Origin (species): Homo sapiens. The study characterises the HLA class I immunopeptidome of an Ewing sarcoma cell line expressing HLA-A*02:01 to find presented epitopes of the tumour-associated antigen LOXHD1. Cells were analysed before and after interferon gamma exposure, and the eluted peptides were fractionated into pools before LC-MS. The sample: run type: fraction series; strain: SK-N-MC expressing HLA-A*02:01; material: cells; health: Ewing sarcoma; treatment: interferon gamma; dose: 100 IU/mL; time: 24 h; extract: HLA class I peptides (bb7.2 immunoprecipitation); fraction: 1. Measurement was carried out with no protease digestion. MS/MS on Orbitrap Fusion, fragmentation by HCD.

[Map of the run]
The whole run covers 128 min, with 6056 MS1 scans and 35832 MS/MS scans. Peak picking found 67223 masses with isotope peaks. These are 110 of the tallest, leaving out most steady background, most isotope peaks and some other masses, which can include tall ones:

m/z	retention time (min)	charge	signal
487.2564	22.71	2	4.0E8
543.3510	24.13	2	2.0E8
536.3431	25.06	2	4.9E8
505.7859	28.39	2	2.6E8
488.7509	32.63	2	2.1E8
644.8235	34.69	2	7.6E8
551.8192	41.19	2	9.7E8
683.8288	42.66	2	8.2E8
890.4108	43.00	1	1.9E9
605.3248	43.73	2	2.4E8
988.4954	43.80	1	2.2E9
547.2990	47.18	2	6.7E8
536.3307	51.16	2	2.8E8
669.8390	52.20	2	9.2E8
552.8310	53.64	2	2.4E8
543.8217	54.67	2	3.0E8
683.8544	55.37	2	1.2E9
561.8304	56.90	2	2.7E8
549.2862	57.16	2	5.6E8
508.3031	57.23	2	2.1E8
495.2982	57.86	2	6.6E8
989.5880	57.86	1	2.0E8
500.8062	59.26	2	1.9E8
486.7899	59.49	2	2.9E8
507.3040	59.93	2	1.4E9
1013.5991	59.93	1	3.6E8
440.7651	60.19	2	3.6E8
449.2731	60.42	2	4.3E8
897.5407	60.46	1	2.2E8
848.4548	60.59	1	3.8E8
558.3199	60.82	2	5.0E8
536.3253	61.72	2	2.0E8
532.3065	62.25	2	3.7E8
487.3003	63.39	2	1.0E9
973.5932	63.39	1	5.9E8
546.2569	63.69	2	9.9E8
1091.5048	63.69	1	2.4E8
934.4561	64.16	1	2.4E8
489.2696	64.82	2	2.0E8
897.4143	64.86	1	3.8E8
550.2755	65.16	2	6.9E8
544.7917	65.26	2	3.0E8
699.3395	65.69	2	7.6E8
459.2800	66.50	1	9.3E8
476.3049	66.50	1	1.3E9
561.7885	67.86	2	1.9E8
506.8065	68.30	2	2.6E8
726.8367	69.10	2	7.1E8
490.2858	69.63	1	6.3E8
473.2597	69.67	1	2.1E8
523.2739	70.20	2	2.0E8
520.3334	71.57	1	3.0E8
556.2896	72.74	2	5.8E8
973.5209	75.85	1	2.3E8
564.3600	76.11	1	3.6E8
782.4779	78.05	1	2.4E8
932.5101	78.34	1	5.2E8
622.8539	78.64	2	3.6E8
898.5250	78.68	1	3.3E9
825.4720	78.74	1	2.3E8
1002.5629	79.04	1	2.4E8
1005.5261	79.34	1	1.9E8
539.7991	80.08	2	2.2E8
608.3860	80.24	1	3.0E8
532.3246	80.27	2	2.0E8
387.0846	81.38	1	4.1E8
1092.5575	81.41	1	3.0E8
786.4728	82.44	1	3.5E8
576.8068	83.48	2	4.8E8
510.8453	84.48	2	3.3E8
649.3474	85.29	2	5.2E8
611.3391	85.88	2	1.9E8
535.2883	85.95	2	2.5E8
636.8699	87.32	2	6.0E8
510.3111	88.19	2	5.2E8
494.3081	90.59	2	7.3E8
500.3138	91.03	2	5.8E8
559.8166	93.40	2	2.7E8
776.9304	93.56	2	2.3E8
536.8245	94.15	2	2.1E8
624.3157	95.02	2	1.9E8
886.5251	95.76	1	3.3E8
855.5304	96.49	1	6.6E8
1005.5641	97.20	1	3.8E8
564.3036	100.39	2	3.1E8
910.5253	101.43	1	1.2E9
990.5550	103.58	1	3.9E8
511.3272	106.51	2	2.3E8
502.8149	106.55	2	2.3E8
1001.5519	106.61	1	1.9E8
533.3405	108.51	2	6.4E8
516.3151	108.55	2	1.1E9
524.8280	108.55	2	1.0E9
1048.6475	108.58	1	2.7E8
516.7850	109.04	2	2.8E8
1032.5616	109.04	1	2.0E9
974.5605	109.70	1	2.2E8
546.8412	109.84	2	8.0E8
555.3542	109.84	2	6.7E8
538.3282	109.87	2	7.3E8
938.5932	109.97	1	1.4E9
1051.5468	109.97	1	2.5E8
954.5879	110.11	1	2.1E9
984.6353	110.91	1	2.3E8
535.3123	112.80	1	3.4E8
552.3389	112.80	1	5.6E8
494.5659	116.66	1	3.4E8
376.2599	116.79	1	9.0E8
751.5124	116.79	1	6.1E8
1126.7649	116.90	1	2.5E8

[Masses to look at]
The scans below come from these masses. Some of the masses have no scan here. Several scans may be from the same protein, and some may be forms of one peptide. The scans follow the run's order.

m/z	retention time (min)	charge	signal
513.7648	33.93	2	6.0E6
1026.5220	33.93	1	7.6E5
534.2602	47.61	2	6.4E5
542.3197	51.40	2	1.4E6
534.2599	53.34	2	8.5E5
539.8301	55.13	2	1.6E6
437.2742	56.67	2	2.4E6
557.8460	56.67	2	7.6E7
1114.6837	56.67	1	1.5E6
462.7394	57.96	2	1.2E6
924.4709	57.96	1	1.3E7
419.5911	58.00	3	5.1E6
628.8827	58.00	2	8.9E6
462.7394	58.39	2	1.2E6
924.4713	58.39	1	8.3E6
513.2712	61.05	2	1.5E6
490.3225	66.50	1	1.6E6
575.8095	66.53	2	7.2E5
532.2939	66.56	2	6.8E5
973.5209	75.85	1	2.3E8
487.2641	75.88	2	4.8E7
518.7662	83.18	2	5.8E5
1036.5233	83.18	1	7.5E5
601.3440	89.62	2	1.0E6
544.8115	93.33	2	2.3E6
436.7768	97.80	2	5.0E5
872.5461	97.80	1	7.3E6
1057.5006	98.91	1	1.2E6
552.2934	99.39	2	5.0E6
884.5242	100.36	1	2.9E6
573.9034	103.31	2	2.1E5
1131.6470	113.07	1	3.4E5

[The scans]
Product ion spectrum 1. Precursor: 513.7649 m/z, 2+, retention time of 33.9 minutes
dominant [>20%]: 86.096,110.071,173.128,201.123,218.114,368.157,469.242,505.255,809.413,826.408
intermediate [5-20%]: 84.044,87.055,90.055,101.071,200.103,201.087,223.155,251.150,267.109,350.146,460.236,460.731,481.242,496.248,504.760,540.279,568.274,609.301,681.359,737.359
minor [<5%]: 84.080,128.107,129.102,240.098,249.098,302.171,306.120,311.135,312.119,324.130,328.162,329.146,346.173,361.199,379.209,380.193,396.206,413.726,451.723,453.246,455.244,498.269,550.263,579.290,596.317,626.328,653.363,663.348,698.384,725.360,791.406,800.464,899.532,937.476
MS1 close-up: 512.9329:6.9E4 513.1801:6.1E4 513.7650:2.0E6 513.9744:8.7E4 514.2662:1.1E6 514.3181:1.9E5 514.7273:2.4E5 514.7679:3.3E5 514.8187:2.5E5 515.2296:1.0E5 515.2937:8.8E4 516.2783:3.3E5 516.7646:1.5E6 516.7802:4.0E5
Peptide: SLTEHIQQA, probability 99%
Peak assignments: 84.044 is immonium E-18, 86.096 is immonium L/I, 90.055 is y1, 101.071 is immonium Q, 110.071 is immonium H, 173.128 is a2, 200.103 is y2-18, 201.087 is y2-17, 201.123 is b2, 218.114 is y2, 223.155 is int(HI-28), 249.098 is int(EH-18), 251.150 is int(HI), 267.109 is int(EH), 302.171 is b3, 328.162 is y3-18, 329.146 is y3-17, 346.173 is y3, 350.146 is int(TEH-18), 368.157 is int(TEH), 379.209 is int(HIQ), 380.193 is int(EHI), 396.206 is b7-18^2, 460.236 is b8-18^2, 460.731 is b8-17^2, 469.242 is b8^2, 481.242 is int(LTEH), 504.760 is precursor-18^2, 505.255 is precursor-17^2, 540.279 is a5, 550.263 is b5-18, 568.274 is b5, 579.290 is y5-17, 596.317 is y5, 653.363 is a6, 663.348 is b6-18, 681.359 is b6, 725.360 is y6, 791.406 is b7-18, 809.413 is b7, 826.408 is y7, 937.476 is b8

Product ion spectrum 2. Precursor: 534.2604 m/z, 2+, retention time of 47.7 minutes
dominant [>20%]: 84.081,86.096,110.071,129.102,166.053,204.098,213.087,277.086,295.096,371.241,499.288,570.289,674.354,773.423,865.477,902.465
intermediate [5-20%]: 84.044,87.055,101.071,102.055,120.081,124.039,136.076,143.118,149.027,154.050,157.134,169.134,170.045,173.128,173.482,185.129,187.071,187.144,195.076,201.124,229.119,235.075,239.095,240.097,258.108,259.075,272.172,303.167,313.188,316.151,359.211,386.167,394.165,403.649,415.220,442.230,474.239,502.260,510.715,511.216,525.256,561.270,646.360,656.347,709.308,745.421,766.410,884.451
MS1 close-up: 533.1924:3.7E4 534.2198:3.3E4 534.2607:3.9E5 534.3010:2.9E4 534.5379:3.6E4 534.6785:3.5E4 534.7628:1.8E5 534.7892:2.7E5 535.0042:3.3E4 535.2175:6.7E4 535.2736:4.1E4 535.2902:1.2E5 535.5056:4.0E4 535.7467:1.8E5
Peptide: KMVDSLVEM[Oxidation], probability 99%
Peak assignments: 84.044 is immonium E-18, 84.081 is immonium K-17, 86.096 is immonium L/I, 102.055 is immonium E, 166.053 is y1, 173.128 is int(SL-28), 201.124 is int(SL), 229.119 is int(VE), 277.086 is y2-18, 295.096 is y2, 316.151 is int(DSL), 359.211 is b3, 394.165 is y3, 415.220 is int(VDSL), 474.239 is b4, 502.260 is precursor-64^2, 525.256 is precursor-18^2, 561.270 is b5, 646.360 is a6, 656.347 is b6-18, 674.354 is b6, 709.308 is y6, 773.423 is b7, 884.451 is b8-18, 902.465 is b8

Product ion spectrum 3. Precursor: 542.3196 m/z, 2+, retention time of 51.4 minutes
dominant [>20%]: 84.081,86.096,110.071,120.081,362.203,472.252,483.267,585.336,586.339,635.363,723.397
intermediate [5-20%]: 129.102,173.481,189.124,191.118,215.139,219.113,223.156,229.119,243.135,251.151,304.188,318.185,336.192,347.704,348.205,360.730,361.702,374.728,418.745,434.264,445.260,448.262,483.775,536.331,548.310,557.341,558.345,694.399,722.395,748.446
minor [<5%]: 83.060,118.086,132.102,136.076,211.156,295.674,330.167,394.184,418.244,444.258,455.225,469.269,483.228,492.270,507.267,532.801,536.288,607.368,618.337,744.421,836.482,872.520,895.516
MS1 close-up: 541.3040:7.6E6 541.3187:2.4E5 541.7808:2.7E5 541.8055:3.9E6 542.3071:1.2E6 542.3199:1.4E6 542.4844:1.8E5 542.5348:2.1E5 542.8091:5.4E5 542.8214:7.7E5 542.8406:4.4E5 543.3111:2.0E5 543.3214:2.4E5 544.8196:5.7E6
Peptide: KLQQHIFAV, probability 99%
Peak assignments: 84.081 is immonium K-17, 86.096 is immonium L/I, 110.071 is immonium H, 118.086 is y1, 120.081 is immonium F, 189.124 is y2, 191.118 is int(FA-28), 219.113 is int(FA), 223.156 is int(HI-28), 251.151 is int(HI), 318.185 is b5^2, 336.192 is y3, 374.728 is b6^2, 394.184 is int(QQH), 448.262 is b7^2, 507.267 is int(LQQH), 586.339 is y5, 607.368 is a5, 618.337 is b5-17, 635.363 is b5, 748.446 is b6, 895.516 is b7

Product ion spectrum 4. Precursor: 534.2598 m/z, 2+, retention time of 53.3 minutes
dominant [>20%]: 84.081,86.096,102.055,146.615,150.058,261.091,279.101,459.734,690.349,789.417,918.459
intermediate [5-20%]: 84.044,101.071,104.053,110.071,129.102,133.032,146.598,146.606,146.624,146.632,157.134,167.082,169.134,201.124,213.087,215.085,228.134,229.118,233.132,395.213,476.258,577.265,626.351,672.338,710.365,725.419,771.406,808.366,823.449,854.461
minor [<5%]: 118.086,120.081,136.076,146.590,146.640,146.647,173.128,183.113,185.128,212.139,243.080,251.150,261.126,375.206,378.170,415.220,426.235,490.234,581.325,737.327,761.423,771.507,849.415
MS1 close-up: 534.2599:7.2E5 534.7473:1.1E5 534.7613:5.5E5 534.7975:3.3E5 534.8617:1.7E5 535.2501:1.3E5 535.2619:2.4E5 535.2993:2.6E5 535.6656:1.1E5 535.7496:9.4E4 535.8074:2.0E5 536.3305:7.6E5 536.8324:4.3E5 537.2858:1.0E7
Peptide: KM[Oxidation]VDSLVEM, probability 99%
Peak assignments: 84.044 is immonium E-18, 84.081 is immonium K-17, 86.096 is immonium L/I, 102.055 is immonium E, 104.053 is immonium M, 150.058 is y1, 173.128 is int(SL-28), 183.113 is int(SL-18), 201.124 is int(SL), 212.139 is b2-64, 229.118 is int(VE), 261.091 is y2-18, 279.101 is y2, 375.206 is b3, 378.170 is y3, 395.213 is b7^2, 415.220 is int(VDSL), 426.235 is b4-64, 459.734 is b8^2, 490.234 is b4, 577.265 is b5, 626.351 is b6-64, 672.338 is b6-18, 690.349 is b6, 725.419 is b7-64, 761.423 is a7, 771.406 is b7-18, 789.417 is b7, 854.461 is b8-64, 918.459 is b8

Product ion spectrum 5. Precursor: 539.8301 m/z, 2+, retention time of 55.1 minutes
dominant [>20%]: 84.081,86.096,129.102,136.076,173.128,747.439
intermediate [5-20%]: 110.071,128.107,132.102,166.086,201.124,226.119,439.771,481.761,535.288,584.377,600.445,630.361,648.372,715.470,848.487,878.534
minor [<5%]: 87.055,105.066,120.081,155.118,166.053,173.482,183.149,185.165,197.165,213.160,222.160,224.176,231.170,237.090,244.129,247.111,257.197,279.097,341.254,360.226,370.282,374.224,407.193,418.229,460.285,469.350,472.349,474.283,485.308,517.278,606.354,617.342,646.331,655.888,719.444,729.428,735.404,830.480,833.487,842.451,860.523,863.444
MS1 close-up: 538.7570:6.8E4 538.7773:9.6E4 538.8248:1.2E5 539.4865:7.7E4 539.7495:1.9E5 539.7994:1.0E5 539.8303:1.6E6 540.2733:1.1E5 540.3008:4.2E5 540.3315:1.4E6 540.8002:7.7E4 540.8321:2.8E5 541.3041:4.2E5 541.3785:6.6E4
Peptide: SIYDKKLVL, probability 99%
Peak assignments: 84.081 is immonium K-17, 86.096 is immonium L/I, 132.102 is y1, 136.076 is immonium Y, 173.128 is a2, 201.124 is b2, 213.160 is y2-18, 231.170 is y2, 244.129 is int(DK), 257.197 is int(KK), 279.097 is int(YD), 341.254 is int(KLV), 370.282 is int(KKL), 407.193 is int(YDK), 439.771 is y7^2, 469.350 is int(KKLV), 472.349 is y4, 474.283 is b8^2, 485.308 is int(DKKL), 535.288 is int(YDKK), 600.445 is y5, 715.470 is y6, 735.404 is b6, 830.480 is b7-18, 848.487 is b7, 860.523 is y7-18, 878.534 is y7

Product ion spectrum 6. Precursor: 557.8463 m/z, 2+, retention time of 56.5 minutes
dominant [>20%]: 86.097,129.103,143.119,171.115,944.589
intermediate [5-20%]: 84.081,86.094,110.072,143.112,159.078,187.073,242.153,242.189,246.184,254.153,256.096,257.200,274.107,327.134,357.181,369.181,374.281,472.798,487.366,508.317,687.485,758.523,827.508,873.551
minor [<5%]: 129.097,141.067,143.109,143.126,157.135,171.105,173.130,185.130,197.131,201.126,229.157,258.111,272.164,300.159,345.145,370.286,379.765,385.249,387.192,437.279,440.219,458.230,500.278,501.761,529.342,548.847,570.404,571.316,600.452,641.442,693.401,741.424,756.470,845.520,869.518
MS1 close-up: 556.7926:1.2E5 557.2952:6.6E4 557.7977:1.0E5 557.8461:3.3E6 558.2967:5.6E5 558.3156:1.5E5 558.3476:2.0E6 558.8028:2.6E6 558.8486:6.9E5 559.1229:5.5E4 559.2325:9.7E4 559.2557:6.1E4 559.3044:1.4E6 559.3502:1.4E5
Peptide: GLADASLLKKV, probability 99%
Peak assignments: 84.081 is immonium K-17, 86.097 is immonium L/I, 141.067 is int(AS-18), 143.119 is a2, 157.135 is int(LA-28), 159.078 is int(AS), 171.115 is b2, 173.130 is int(SL-28), 185.130 is int(LA), 187.073 is int(AD), 201.126 is int(SL), 229.157 is y2-17, 242.153 is b3, 242.189 is int(LK), 246.184 is y2, 254.153 is int(ASL-18), 256.096 is int(DAS-18), 257.200 is int(KK), 258.111 is int(ADA), 272.164 is int(ASL), 274.107 is int(DAS), 300.159 is int(LAD), 345.145 is int(ADAS), 357.181 is b4, 370.286 is int(LKK), 374.281 is y3, 379.765 is y7^2, 385.249 is int(ASLL), 387.192 is int(DASL), 437.279 is y8^2, 472.798 is y9^2, 487.366 is y4, 529.342 is y10^2, 548.847 is precursor-18^2, 600.452 is y5, 687.485 is y6, 741.424 is b8, 758.523 is y7, 869.518 is b9, 873.551 is y8, 944.589 is y9

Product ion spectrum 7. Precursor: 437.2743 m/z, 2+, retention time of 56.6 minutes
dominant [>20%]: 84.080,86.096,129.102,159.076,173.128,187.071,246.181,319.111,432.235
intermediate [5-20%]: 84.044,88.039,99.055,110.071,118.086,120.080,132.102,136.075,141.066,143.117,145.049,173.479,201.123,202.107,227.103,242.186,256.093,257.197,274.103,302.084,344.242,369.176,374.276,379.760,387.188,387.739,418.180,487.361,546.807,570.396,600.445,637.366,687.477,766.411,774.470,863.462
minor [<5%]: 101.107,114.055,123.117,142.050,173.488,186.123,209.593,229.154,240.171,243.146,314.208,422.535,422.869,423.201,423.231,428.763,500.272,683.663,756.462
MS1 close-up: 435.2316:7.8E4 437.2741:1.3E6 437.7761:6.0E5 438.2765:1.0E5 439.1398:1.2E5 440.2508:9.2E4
Relative to scan 6, the neutral mass is about 241.14 Da lighter. The peaks in common include that scan's y2, y3, y4, y5, y6 and y7^2. Shifted by that mass: scan 6's b8 to 500.272 (b5 here).
Peptide: DASLLKKV, probability 99%
Peak assignments: 84.080 is immonium K-17, 86.096 is immonium L/I, 88.039 is a1, 101.107 is immonium K, 118.086 is y1, 159.076 is a2, 173.128 is int(SL-28), 187.071 is b2, 201.123 is int(SL), 229.154 is y2-17, 242.186 is int(LK), 246.181 is y2, 256.093 is b3-18, 257.197 is int(KK), 274.103 is b3, 314.208 is int(SLL), 344.242 is y6^2, 369.176 is b4-18, 374.276 is y3, 379.760 is y7^2, 387.188 is b4, 428.763 is precursor-17^2, 487.361 is y4, 500.272 is b5, 600.445 is y5, 687.477 is y6, 756.462 is b7

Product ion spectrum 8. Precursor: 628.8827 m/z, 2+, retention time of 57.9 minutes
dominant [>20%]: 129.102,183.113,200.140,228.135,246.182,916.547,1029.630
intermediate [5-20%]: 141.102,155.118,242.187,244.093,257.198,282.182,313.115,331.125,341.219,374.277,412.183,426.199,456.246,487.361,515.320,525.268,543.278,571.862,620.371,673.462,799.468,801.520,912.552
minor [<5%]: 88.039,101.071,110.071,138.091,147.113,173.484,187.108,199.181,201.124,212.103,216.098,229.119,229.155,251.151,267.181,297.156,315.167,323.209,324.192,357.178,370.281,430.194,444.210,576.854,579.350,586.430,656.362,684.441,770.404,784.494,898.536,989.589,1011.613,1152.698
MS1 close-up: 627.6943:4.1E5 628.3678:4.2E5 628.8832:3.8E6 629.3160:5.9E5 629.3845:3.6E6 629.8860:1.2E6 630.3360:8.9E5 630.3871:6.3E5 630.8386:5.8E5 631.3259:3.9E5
Peptide: NLLDQSVIKKV, probability 99%
Peak assignments: 88.039 is immonium D, 101.071 is immonium Q, 187.108 is int(SV), 200.140 is a2, 201.124 is int(LD-28), 216.098 is int(QS), 228.135 is b2, 229.119 is int(LD), 229.155 is y2-17, 242.187 is int(IK), 244.093 is int(DQ), 246.182 is y2, 257.198 is int(KK), 297.156 is int(QSV-18), 313.115 is int(DQS-18), 315.167 is int(QSV), 323.209 is b3-18, 324.192 is b3-17, 331.125 is int(DQS), 341.219 is b3, 357.178 is int(LDQ), 370.281 is int(IKK), 374.277 is y3, 430.194 is int(DQSV), 444.210 is int(LDQS), 456.246 is b4, 487.361 is y4, 515.320 is y9^2, 571.862 is y10^2, 586.430 is y5, 620.371 is precursor-17^2, 673.462 is y6, 770.404 is b7, 784.494 is y7-17, 801.520 is y7, 898.536 is y8-18, 916.547 is y8, 1011.613 is y9-18, 1029.630 is y9

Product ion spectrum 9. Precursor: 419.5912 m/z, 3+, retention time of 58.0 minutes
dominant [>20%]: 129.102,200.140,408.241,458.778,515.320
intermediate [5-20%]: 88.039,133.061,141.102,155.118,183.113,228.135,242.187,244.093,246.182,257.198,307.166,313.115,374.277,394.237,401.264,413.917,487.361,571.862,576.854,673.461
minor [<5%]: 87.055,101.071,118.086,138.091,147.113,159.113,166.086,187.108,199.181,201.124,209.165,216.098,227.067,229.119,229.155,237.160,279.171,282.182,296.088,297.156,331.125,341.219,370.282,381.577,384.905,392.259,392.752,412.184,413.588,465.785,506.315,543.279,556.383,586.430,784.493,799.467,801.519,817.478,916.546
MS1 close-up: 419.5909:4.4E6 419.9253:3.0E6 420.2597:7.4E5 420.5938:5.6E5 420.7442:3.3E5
Same neutral mass as scan 8, at another charge and at about the same time. Recurring here: that scan's y3, y4, y5, y6, y7, y8, y9^2 and y10^2.
Peptide: NLLDQSVIKKV, probability 99%
Peak assignments: 87.055 is a1, 88.039 is immonium D, 101.071 is immonium Q, 118.086 is y1, 159.113 is int(SV-28), 187.108 is int(SV), 200.140 is a2, 201.124 is int(LD-28), 216.098 is int(QS), 228.135 is b2, 229.119 is int(LD), 229.155 is y2-17, 242.187 is int(IK), 244.093 is int(DQ), 246.182 is y2, 257.198 is int(KK), 313.115 is int(DQS-18), 331.125 is int(DQS), 341.219 is b3, 370.282 is int(IKK), 374.277 is y3, 381.577 is y10^3, 392.259 is y7-18^2, 392.752 is y7-17^2, 401.264 is y7^2, 413.588 is precursor-18^3, 413.917 is precursor-17^3, 458.778 is y8^2, 487.361 is y4, 506.315 is y9-18^2, 515.320 is y9^2, 571.862 is y10^2, 586.430 is y5, 673.461 is y6, 784.493 is y7-17, 801.519 is y7, 916.546 is y8

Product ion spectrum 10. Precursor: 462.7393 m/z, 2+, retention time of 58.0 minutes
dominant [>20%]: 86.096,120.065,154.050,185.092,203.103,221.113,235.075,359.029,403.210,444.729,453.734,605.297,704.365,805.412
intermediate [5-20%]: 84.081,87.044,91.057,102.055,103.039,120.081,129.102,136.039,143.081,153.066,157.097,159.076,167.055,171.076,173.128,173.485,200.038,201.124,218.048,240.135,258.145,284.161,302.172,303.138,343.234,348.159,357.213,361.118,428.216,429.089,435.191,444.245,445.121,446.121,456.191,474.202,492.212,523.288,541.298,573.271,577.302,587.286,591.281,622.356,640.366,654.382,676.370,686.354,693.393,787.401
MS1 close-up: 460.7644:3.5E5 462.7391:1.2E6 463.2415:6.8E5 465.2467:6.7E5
Peptide: SM[Oxidation]ISGLVTT, probability 99%
Peak assignments: 86.096 is immonium L/I, 102.055 is y1-18, 120.065 is y1, 171.076 is b2-64, 173.128 is int(IS-28), 201.124 is int(IS), 203.103 is y2-18, 221.113 is y2, 235.075 is b2, 240.135 is int(ISG-18), 258.145 is int(ISG), 284.161 is b3-64, 302.172 is y3-18, 348.159 is b3, 357.213 is int(SGLV), 428.216 is b5-64, 435.191 is b4, 453.734 is precursor-18^2, 474.202 is b5-18, 492.212 is b5, 541.298 is b6-64, 577.302 is a6, 587.286 is b6-18, 605.297 is b6, 640.366 is b7-64, 676.370 is a7, 686.354 is b7-18, 704.365 is b7, 787.401 is b8-18, 805.412 is b8

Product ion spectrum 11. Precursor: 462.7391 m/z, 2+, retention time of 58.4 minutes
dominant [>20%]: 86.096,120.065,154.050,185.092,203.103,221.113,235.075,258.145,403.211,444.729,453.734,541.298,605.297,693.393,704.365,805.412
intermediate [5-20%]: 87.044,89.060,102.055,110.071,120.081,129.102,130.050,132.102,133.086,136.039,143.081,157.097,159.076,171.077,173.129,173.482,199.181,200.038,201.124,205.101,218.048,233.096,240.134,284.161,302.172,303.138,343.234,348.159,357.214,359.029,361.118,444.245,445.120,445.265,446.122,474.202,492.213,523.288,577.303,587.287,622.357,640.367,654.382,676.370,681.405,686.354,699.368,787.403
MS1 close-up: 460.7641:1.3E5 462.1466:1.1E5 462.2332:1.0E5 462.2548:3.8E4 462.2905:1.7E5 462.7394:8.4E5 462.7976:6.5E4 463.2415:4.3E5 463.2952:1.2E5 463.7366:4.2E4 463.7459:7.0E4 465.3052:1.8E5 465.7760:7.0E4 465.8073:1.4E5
Same precursor as scan 10 and at about the same time. Recurring here: scan 10's b2, b3, b5, b6, b7, b8, y1 and y2.
Peptide: SM[Oxidation]ISGLVTT, probability 99%
Peak assignments: 86.096 is immonium L/I, 102.055 is y1-18, 120.065 is y1, 171.077 is b2-64, 173.129 is int(IS-28), 201.124 is int(IS), 203.103 is y2-18, 221.113 is y2, 235.075 is b2, 240.134 is int(ISG-18), 258.145 is int(ISG), 284.161 is b3-64, 302.172 is y3-18, 348.159 is b3, 357.214 is int(SGLV), 453.734 is precursor-18^2, 474.202 is b5-18, 492.213 is b5, 541.298 is b6-64, 577.303 is a6, 587.287 is b6-18, 605.297 is b6, 640.367 is b7-64, 676.370 is a7, 686.354 is b7-18, 704.365 is b7, 787.403 is b8-18, 805.412 is b8

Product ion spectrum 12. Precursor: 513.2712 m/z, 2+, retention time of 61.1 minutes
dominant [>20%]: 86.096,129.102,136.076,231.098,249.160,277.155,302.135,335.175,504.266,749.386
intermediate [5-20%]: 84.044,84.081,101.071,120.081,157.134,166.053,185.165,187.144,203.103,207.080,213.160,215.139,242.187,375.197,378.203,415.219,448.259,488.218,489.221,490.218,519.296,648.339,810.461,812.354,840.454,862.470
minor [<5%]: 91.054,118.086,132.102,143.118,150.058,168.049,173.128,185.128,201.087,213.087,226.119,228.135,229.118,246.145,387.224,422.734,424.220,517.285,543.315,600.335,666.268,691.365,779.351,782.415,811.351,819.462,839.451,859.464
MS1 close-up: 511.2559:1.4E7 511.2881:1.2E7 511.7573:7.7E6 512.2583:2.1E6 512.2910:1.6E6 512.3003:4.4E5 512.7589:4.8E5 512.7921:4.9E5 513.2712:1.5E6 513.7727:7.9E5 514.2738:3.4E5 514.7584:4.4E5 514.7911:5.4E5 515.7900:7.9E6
Peptide: YLTEALKGM, probability 99%
Peak assignments: 84.044 is immonium E-18, 84.081 is immonium K-17, 86.096 is immonium L/I, 136.076 is immonium Y, 150.058 is y1, 157.134 is int(AL-28), 185.128 is int(AL), 187.144 is int(LT-28), 201.087 is int(EA), 203.103 is int(TE-28), 207.080 is y2, 213.087 is int(TE-18), 215.139 is int(LT), 231.098 is int(TE), 242.187 is int(LK), 249.160 is a2, 277.155 is b2, 302.135 is int(TEA), 335.175 is y3, 375.197 is y7^2, 378.203 is b3, 415.219 is int(LTEA), 422.734 is y8-18^2, 448.259 is y4, 504.266 is precursor-18^2, 519.296 is y5, 648.339 is y6, 691.365 is b6, 749.386 is y7, 819.462 is b7, 859.464 is b8-17, 862.470 is y8

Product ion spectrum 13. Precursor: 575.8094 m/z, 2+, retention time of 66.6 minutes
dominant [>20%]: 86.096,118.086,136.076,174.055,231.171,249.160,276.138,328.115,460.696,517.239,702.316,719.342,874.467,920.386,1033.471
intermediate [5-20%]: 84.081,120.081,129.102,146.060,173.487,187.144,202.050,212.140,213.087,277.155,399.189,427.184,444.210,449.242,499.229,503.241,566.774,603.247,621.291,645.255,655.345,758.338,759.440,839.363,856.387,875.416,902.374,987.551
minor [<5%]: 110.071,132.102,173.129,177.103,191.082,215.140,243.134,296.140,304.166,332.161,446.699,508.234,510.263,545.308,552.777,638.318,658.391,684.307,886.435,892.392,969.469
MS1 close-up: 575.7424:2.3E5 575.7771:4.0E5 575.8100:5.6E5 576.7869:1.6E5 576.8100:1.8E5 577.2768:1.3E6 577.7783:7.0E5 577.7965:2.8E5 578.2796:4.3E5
Peptide: YLDTLRQEL, probability 99%
Peak assignments: 86.096 is immonium L/I, 132.102 is y1, 136.076 is immonium Y, 243.134 is y2-18, 249.160 is a2, 277.155 is b2, 510.263 is b8^2, 545.308 is y4, 658.391 is y5, 759.440 is y6, 874.467 is y7, 987.551 is y8

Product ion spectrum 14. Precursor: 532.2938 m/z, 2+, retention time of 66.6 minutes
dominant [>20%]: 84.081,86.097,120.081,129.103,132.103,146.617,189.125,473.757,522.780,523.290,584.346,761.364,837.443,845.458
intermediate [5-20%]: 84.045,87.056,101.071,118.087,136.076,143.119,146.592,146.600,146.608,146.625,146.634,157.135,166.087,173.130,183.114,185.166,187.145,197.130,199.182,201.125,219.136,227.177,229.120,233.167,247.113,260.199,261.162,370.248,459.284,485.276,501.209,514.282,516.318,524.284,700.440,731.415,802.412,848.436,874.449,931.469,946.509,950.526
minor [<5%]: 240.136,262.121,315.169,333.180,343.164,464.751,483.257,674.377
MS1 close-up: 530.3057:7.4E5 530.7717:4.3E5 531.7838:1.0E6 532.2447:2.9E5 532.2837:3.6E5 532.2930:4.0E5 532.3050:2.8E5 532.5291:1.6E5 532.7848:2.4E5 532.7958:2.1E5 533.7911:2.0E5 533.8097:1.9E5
Peptide: KLQDVFNTV, probability 99%
Peak assignments: 84.045 is immonium Q-17, 84.081 is immonium K-17, 86.097 is immonium L/I, 87.056 is immonium N, 101.071 is immonium Q, 118.087 is y1, 120.081 is immonium F, 201.125 is y2-18, 219.136 is y2, 262.121 is int(FN), 315.169 is y3-18, 333.180 is y3, 343.164 is int(QDV), 370.248 is b3, 464.751 is b8-18^2, 473.757 is b8^2, 485.276 is b4, 523.290 is precursor-18^2, 584.346 is b5, 731.415 is b6, 845.458 is b7, 946.509 is b8

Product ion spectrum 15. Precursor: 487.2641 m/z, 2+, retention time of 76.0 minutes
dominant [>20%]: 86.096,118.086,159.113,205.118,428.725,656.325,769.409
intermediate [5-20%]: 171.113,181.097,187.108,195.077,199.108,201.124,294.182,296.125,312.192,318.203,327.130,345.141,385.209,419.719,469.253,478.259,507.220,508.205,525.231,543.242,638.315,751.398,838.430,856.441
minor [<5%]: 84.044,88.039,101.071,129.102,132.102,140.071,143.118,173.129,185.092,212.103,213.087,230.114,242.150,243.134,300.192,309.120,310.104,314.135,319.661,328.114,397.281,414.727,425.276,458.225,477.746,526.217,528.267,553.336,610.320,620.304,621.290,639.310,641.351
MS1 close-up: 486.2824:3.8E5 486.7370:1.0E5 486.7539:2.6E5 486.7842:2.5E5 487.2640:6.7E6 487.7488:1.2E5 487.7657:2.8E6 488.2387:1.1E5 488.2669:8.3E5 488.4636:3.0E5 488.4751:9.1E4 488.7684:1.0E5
Peptide: QTDPTLLSV, probability 99%
Peak assignments: 84.044 is immonium Q-17, 86.096 is immonium L/I, 88.039 is immonium D, 101.071 is a1, 118.086 is y1, 171.113 is int(PT-28), 173.129 is int(LS-28), 181.097 is int(PT-18), 187.108 is y2-18, 199.108 is int(PT), 201.124 is int(LS), 205.118 is y2, 212.103 is b2-18, 213.087 is b2-17, 230.114 is b2, 294.182 is int(PTL-18), 296.125 is int(TDP-18), 300.192 is y3-18, 312.192 is int(PTL), 314.135 is int(TDP), 318.203 is y3, 327.130 is b3-18, 328.114 is b3-17, 345.141 is b3, 425.276 is int(PTLL), 478.259 is precursor-18^2, 525.231 is b5-18, 526.217 is b5-17, 543.242 is b5, 638.315 is b6-18, 656.325 is b6, 751.398 is b7-18, 769.409 is b7, 838.430 is b8-18, 856.441 is b8

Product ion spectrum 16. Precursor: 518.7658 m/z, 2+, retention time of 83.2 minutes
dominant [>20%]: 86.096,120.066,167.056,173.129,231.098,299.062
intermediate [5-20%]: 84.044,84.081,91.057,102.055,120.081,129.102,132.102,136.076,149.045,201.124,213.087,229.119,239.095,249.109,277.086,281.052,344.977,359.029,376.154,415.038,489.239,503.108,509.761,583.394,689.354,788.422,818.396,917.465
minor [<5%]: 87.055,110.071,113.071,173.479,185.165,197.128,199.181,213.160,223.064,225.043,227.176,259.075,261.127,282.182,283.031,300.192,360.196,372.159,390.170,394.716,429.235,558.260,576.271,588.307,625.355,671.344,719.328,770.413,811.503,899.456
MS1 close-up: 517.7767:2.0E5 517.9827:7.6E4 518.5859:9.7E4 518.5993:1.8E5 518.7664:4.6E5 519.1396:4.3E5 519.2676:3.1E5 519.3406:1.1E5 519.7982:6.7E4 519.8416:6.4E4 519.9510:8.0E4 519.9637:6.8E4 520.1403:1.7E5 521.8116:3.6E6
Peptide: SLVEM[Oxidation]LVET, probability 99%
Peak assignments: 84.044 is immonium E-18, 86.096 is immonium L/I, 102.055 is y1-18, 120.066 is y1, 173.129 is a2, 185.165 is int(LV-28), 201.124 is b2, 213.160 is int(LV), 229.119 is int(VE), 231.098 is y2-18, 249.109 is y2, 259.075 is int(EM[Oxidation]-18), 261.127 is int(M[Oxidation]L), 277.086 is int(EM[Oxidation]), 282.182 is b3-18, 300.192 is b3, 360.196 is int(M[Oxidation]LV), 372.159 is int(EM[Oxidation]L-18), 376.154 is int(VEM[Oxidation]), 390.170 is int(EM[Oxidation]L), 429.235 is b4, 489.239 is int(LVEM[Oxidation]), 509.761 is precursor-18^2, 558.260 is b5-18, 576.271 is b5, 625.355 is b6-64, 671.344 is b6-18, 689.354 is b6, 719.328 is y6-18, 770.413 is b7-18, 788.422 is b7, 818.396 is y7-18, 899.456 is b8-18, 917.465 is b8

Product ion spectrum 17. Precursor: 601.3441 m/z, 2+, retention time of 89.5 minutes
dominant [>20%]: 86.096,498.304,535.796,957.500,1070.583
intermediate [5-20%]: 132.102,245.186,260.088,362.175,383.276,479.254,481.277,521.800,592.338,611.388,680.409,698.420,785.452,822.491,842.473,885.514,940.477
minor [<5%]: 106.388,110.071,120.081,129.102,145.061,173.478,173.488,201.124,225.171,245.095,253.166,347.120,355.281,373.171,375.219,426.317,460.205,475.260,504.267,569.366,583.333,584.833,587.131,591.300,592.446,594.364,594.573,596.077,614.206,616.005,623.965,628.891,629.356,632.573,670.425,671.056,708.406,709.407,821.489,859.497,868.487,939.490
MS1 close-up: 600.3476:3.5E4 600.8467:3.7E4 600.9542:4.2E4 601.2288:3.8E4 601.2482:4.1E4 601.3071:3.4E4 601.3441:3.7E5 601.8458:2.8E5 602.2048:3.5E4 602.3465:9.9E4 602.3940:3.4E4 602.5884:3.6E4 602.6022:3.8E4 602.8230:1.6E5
Peptide: RLLDLSSGDLL, probability 99%
Peak assignments: 86.096 is immonium L/I, 132.102 is y1, 145.061 is int(SG), 201.124 is int(LS), 245.186 is y2, 253.166 is b2-17, 260.088 is int(SGD), 347.120 is int(SSGD), 355.281 is a3, 373.171 is int(SGDL), 383.276 is b3, 479.254 is b9^2, 481.277 is b4-17, 498.304 is b4, 504.267 is y5, 535.796 is b10^2, 591.300 is y6, 592.338 is precursor-18^2, 594.364 is b5-17, 611.388 is b5, 670.425 is a6, 680.409 is b6-18, 698.420 is b6, 785.452 is b7, 842.473 is b8, 939.490 is b9-18, 940.477 is b9-17, 957.500 is b9, 1070.583 is b10

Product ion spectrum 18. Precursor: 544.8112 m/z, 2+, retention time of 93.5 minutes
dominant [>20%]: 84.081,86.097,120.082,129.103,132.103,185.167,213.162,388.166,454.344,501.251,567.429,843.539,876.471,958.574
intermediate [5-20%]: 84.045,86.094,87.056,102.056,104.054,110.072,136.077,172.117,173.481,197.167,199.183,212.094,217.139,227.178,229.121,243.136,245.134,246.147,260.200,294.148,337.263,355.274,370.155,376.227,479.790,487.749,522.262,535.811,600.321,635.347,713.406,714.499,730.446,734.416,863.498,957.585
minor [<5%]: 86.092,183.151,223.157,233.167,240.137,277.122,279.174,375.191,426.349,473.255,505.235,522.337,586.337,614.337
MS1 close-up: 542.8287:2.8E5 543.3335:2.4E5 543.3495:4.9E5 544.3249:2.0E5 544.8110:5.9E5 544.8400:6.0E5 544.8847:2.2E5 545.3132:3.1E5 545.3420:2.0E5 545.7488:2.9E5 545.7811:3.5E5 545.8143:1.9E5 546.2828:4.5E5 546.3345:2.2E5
Peptide: VLSYHIPFL, probability 98%
Peak assignments: 86.097 is immonium L/I, 110.072 is immonium H, 120.082 is immonium F, 132.103 is y1, 136.077 is immonium Y, 185.167 is a2, 213.162 is b2, 279.174 is y2, 370.155 is int(SYH-18), 376.227 is y3, 388.166 is int(SYH), 501.251 is int(LSYH), 535.811 is precursor-18^2, 600.321 is b5, 713.406 is b6, 876.471 is y7
Likely interfering peptide: KLLVIFENI, charge 2, m/z 544.84; its peaks: 246.147 is y2, 355.274 is b3, 375.191 is y3, 454.344 is b4, 522.262 is y4, 567.429 is b5, 635.347 is y5, 714.499 is b6, 734.416 is y6, 843.539 is b7, 957.585 is b8

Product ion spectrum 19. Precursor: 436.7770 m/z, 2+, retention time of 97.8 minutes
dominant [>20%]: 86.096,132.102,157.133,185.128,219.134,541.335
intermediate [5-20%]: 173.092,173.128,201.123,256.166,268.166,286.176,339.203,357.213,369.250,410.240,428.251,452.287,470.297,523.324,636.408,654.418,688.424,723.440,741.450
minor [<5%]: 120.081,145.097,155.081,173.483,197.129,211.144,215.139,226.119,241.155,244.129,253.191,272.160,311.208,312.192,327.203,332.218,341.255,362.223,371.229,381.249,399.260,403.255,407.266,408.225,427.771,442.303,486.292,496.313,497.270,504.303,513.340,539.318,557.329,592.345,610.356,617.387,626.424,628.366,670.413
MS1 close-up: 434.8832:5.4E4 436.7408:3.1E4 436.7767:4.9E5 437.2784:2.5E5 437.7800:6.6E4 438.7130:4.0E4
Peptide: ALALTAISL, probability 99%
Peak assignments: 86.096 is immonium L/I, 132.102 is y1, 145.097 is int(TA-28), 155.081 is int(TA-18), 157.133 is a2, 173.092 is int(TA), 185.128 is b2, 197.129 is int(LT-18), 201.123 is y2-18, 215.139 is int(LT), 219.134 is y2, 256.166 is b3, 268.166 is int(ALT-18), 272.160 is int(AIS), 286.176 is int(ALT), 332.218 is y3, 341.255 is a4, 357.213 is int(ALTA), 369.250 is b4, 399.260 is int(LALT), 403.255 is y4, 427.771 is precursor-18^2, 442.303 is a5, 452.287 is b5-18, 470.297 is b5, 486.292 is y5-18, 504.303 is y5, 513.340 is a6, 523.324 is b6-18, 541.335 is b6, 617.387 is y6, 626.424 is a7, 636.408 is b7-18, 654.418 is b7, 670.413 is y7-18, 688.424 is y7, 723.440 is b8-18, 741.450 is b8

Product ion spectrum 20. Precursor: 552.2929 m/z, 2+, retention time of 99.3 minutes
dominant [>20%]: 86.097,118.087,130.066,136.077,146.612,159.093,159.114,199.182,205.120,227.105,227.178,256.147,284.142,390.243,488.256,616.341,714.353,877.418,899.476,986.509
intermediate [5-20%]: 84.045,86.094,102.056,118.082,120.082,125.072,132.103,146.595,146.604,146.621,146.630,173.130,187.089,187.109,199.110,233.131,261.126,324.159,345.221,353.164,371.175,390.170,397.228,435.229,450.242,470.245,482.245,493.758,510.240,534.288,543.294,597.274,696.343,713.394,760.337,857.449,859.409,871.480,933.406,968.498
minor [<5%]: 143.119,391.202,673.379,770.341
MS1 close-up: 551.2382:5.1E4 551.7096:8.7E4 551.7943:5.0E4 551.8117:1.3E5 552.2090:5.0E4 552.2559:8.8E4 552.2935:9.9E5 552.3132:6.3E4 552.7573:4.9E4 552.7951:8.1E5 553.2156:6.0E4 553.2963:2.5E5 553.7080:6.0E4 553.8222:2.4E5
Peptide: LLYPEPWSV, probability 99%
Peak assignments: 84.045 is immonium E-18, 86.097 is immonium L/I, 102.056 is immonium E, 118.087 is y1, 136.077 is immonium Y, 159.093 is immonium W, 187.109 is y2-18, 199.110 is int(PE-28), 199.182 is a2, 205.120 is y2, 227.105 is int(PE), 227.178 is b2, 233.131 is int(YP-28), 256.147 is int(PW-28), 261.126 is int(YP), 284.142 is int(PW), 324.159 is int(PEP), 353.164 is int(PWS-18), 371.175 is int(PWS), 390.170 is int(YPE), 390.243 is b3, 391.202 is y3, 470.245 is y4-18, 488.256 is y4, 510.240 is int(PEPW), 543.294 is precursor-18^2, 597.274 is int(PEPWS), 616.341 is b5, 696.343 is y6-18, 713.394 is b6, 714.353 is y6, 859.409 is y7-18, 871.480 is a7, 877.418 is y7, 899.476 is b7, 968.498 is b8-18, 986.509 is b8

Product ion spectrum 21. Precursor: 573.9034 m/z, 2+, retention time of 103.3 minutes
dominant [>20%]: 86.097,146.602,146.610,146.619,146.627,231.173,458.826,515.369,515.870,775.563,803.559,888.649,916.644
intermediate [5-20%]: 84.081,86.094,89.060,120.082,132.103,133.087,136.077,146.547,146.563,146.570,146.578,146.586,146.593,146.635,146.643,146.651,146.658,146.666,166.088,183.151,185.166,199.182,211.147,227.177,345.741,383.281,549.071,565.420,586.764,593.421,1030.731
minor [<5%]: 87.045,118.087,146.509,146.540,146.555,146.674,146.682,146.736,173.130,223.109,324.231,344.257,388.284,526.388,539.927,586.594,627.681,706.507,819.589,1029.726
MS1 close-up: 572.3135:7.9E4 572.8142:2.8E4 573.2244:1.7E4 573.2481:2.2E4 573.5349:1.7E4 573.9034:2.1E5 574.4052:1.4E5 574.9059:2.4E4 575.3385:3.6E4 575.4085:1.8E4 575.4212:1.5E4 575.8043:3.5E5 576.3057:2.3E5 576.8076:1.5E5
Peptide: LLRPLPILLV, probability 99%
Peak assignments: 86.097 is immonium L/I, 118.087 is y1, 199.182 is a2, 227.177 is b2, 231.173 is y2, 324.231 is int(LPI), 344.257 is y3, 345.741 is b6^2, 383.281 is b3, 458.826 is b8^2, 515.369 is b9^2, 565.420 is a5, 593.421 is b5, 775.563 is a7, 803.559 is b7, 888.649 is a8, 916.644 is b8, 1029.726 is b9

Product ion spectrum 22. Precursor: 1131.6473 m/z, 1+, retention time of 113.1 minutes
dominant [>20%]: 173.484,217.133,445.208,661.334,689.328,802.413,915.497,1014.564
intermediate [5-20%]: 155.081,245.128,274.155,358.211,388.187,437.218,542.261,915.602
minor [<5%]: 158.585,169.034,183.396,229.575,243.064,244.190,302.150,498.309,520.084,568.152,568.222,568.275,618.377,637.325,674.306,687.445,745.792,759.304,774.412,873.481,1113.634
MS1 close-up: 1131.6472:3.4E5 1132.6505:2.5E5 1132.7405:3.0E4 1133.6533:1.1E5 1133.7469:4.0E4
Peptide: [Gln->pyro-Glu]-QLYGPFLLVV, probability 50%; or [Gln->pyro-Glu]-QLYGPFLIVV, probability 50%
The sequence fits with Ile and with Leu.
Peak assignments, taking the likeliest candidate: 155.081 is int(GP), 217.133 is int(PF-28), 245.128 is int(PF), 302.150 is int(GPF), 358.211 is int(PFL), 388.187 is b3, 445.208 is b4, 542.261 is b5, 661.334 is a6, 687.445 is y6, 689.328 is b6, 802.413 is b7, 915.497 is b8, 1014.564 is b9, 1113.634 is precursor-18

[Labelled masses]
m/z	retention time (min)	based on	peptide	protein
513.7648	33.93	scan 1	SLTEHIQQA	ZNF423
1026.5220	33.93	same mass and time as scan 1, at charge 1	SLTEHIQQA	ZNF423
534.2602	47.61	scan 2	KMVDSLVEM[Oxidation]	NCKAP1
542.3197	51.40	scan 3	KLQQHIFAV	ZNF423
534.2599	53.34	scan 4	KM[Oxidation]VDSLVEM	NCKAP1
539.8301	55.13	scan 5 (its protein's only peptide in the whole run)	SIYDKKLVL	SCARA3 (rests on one peptide)
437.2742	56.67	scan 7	DASLLKKV	ATXN10
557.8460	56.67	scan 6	GLADASLLKKV	ATXN10
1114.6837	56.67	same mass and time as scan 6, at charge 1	GLADASLLKKV	ATXN10
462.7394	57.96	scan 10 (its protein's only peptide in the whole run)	SM[Oxidation]ISGLVTT	SLC25A11 (rests on one peptide)
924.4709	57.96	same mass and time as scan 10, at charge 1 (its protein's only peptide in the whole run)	SM[Oxidation]ISGLVTT	SLC25A11 (rests on one peptide)
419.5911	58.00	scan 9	NLLDQSVIKKV	TFAP2B
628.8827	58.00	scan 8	NLLDQSVIKKV	TFAP2B
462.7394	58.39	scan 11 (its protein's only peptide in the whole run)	SM[Oxidation]ISGLVTT	SLC25A11 (rests on one peptide)
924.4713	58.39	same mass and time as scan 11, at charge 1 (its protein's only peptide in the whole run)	SM[Oxidation]ISGLVTT	SLC25A11 (rests on one peptide)
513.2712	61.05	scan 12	YLTEALKGM	TFAP2B
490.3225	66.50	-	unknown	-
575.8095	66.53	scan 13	YLDTLRQEL	SRPRB
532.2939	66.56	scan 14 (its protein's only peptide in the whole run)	KLQDVFNTV	DNM1L (rests on one peptide)
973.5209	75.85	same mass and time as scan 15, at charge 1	QTDPTLLSV	SRPRB
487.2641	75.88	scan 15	QTDPTLLSV	SRPRB
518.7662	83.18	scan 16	SLVEM[Oxidation]LVET	NCKAP1
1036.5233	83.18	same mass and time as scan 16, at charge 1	SLVEM[Oxidation]LVET	NCKAP1
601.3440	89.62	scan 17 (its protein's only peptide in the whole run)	RLLDLSSGDLL	NCKAP5 (rests on one peptide)
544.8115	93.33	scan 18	VLSYHIPFL	NCKAP1
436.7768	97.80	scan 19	ALALTAISL	SRRM2
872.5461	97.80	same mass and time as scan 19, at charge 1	ALALTAISL	SRRM2
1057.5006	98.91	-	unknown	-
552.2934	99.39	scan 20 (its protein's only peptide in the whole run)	LLYPEPWSV	FAM181B (rests on one peptide)
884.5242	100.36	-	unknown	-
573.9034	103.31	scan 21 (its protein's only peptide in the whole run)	LLRPLPILLV	PISD (rests on one peptide)
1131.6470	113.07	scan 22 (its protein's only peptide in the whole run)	[Gln->pyro-Glu]-QLYGPFLLVV (I or L uncertain)	CHD1 (or a close relative) (rests on one peptide)

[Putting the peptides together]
- Scans 1 and 3: 2 peptides of Zinc finger protein 423 (ZNF423, Q2M1K9). These scans cover residues 531-539 and 1243-1251 of its 1284 residues.
- Scans 2, 4, 16 and 18: 3 peptides of Nck-associated protein 1 (NCKAP1, Q9Y2A7). These scans cover residues 524-536 and 927-935 of its 1128 residues.
- Scans 6 and 7: 2 peptides of Ataxin-10 (ATXN10, Q9UBB4). These scans cover residues 443-453 of its 475 residues.
- Scans 8, 9 and 12: 2 peptides of Transcription factor AP-2-beta (TFAP2B, Q92481). These scans cover residues 191-201 and 420-428 of its 460 residues.
- Scans 13 and 15: 2 peptides of Signal recognition particle receptor subunit beta (SRPRB, Q9Y5M8). These scans cover residues 22-30 and 32-40 of its 271 residues.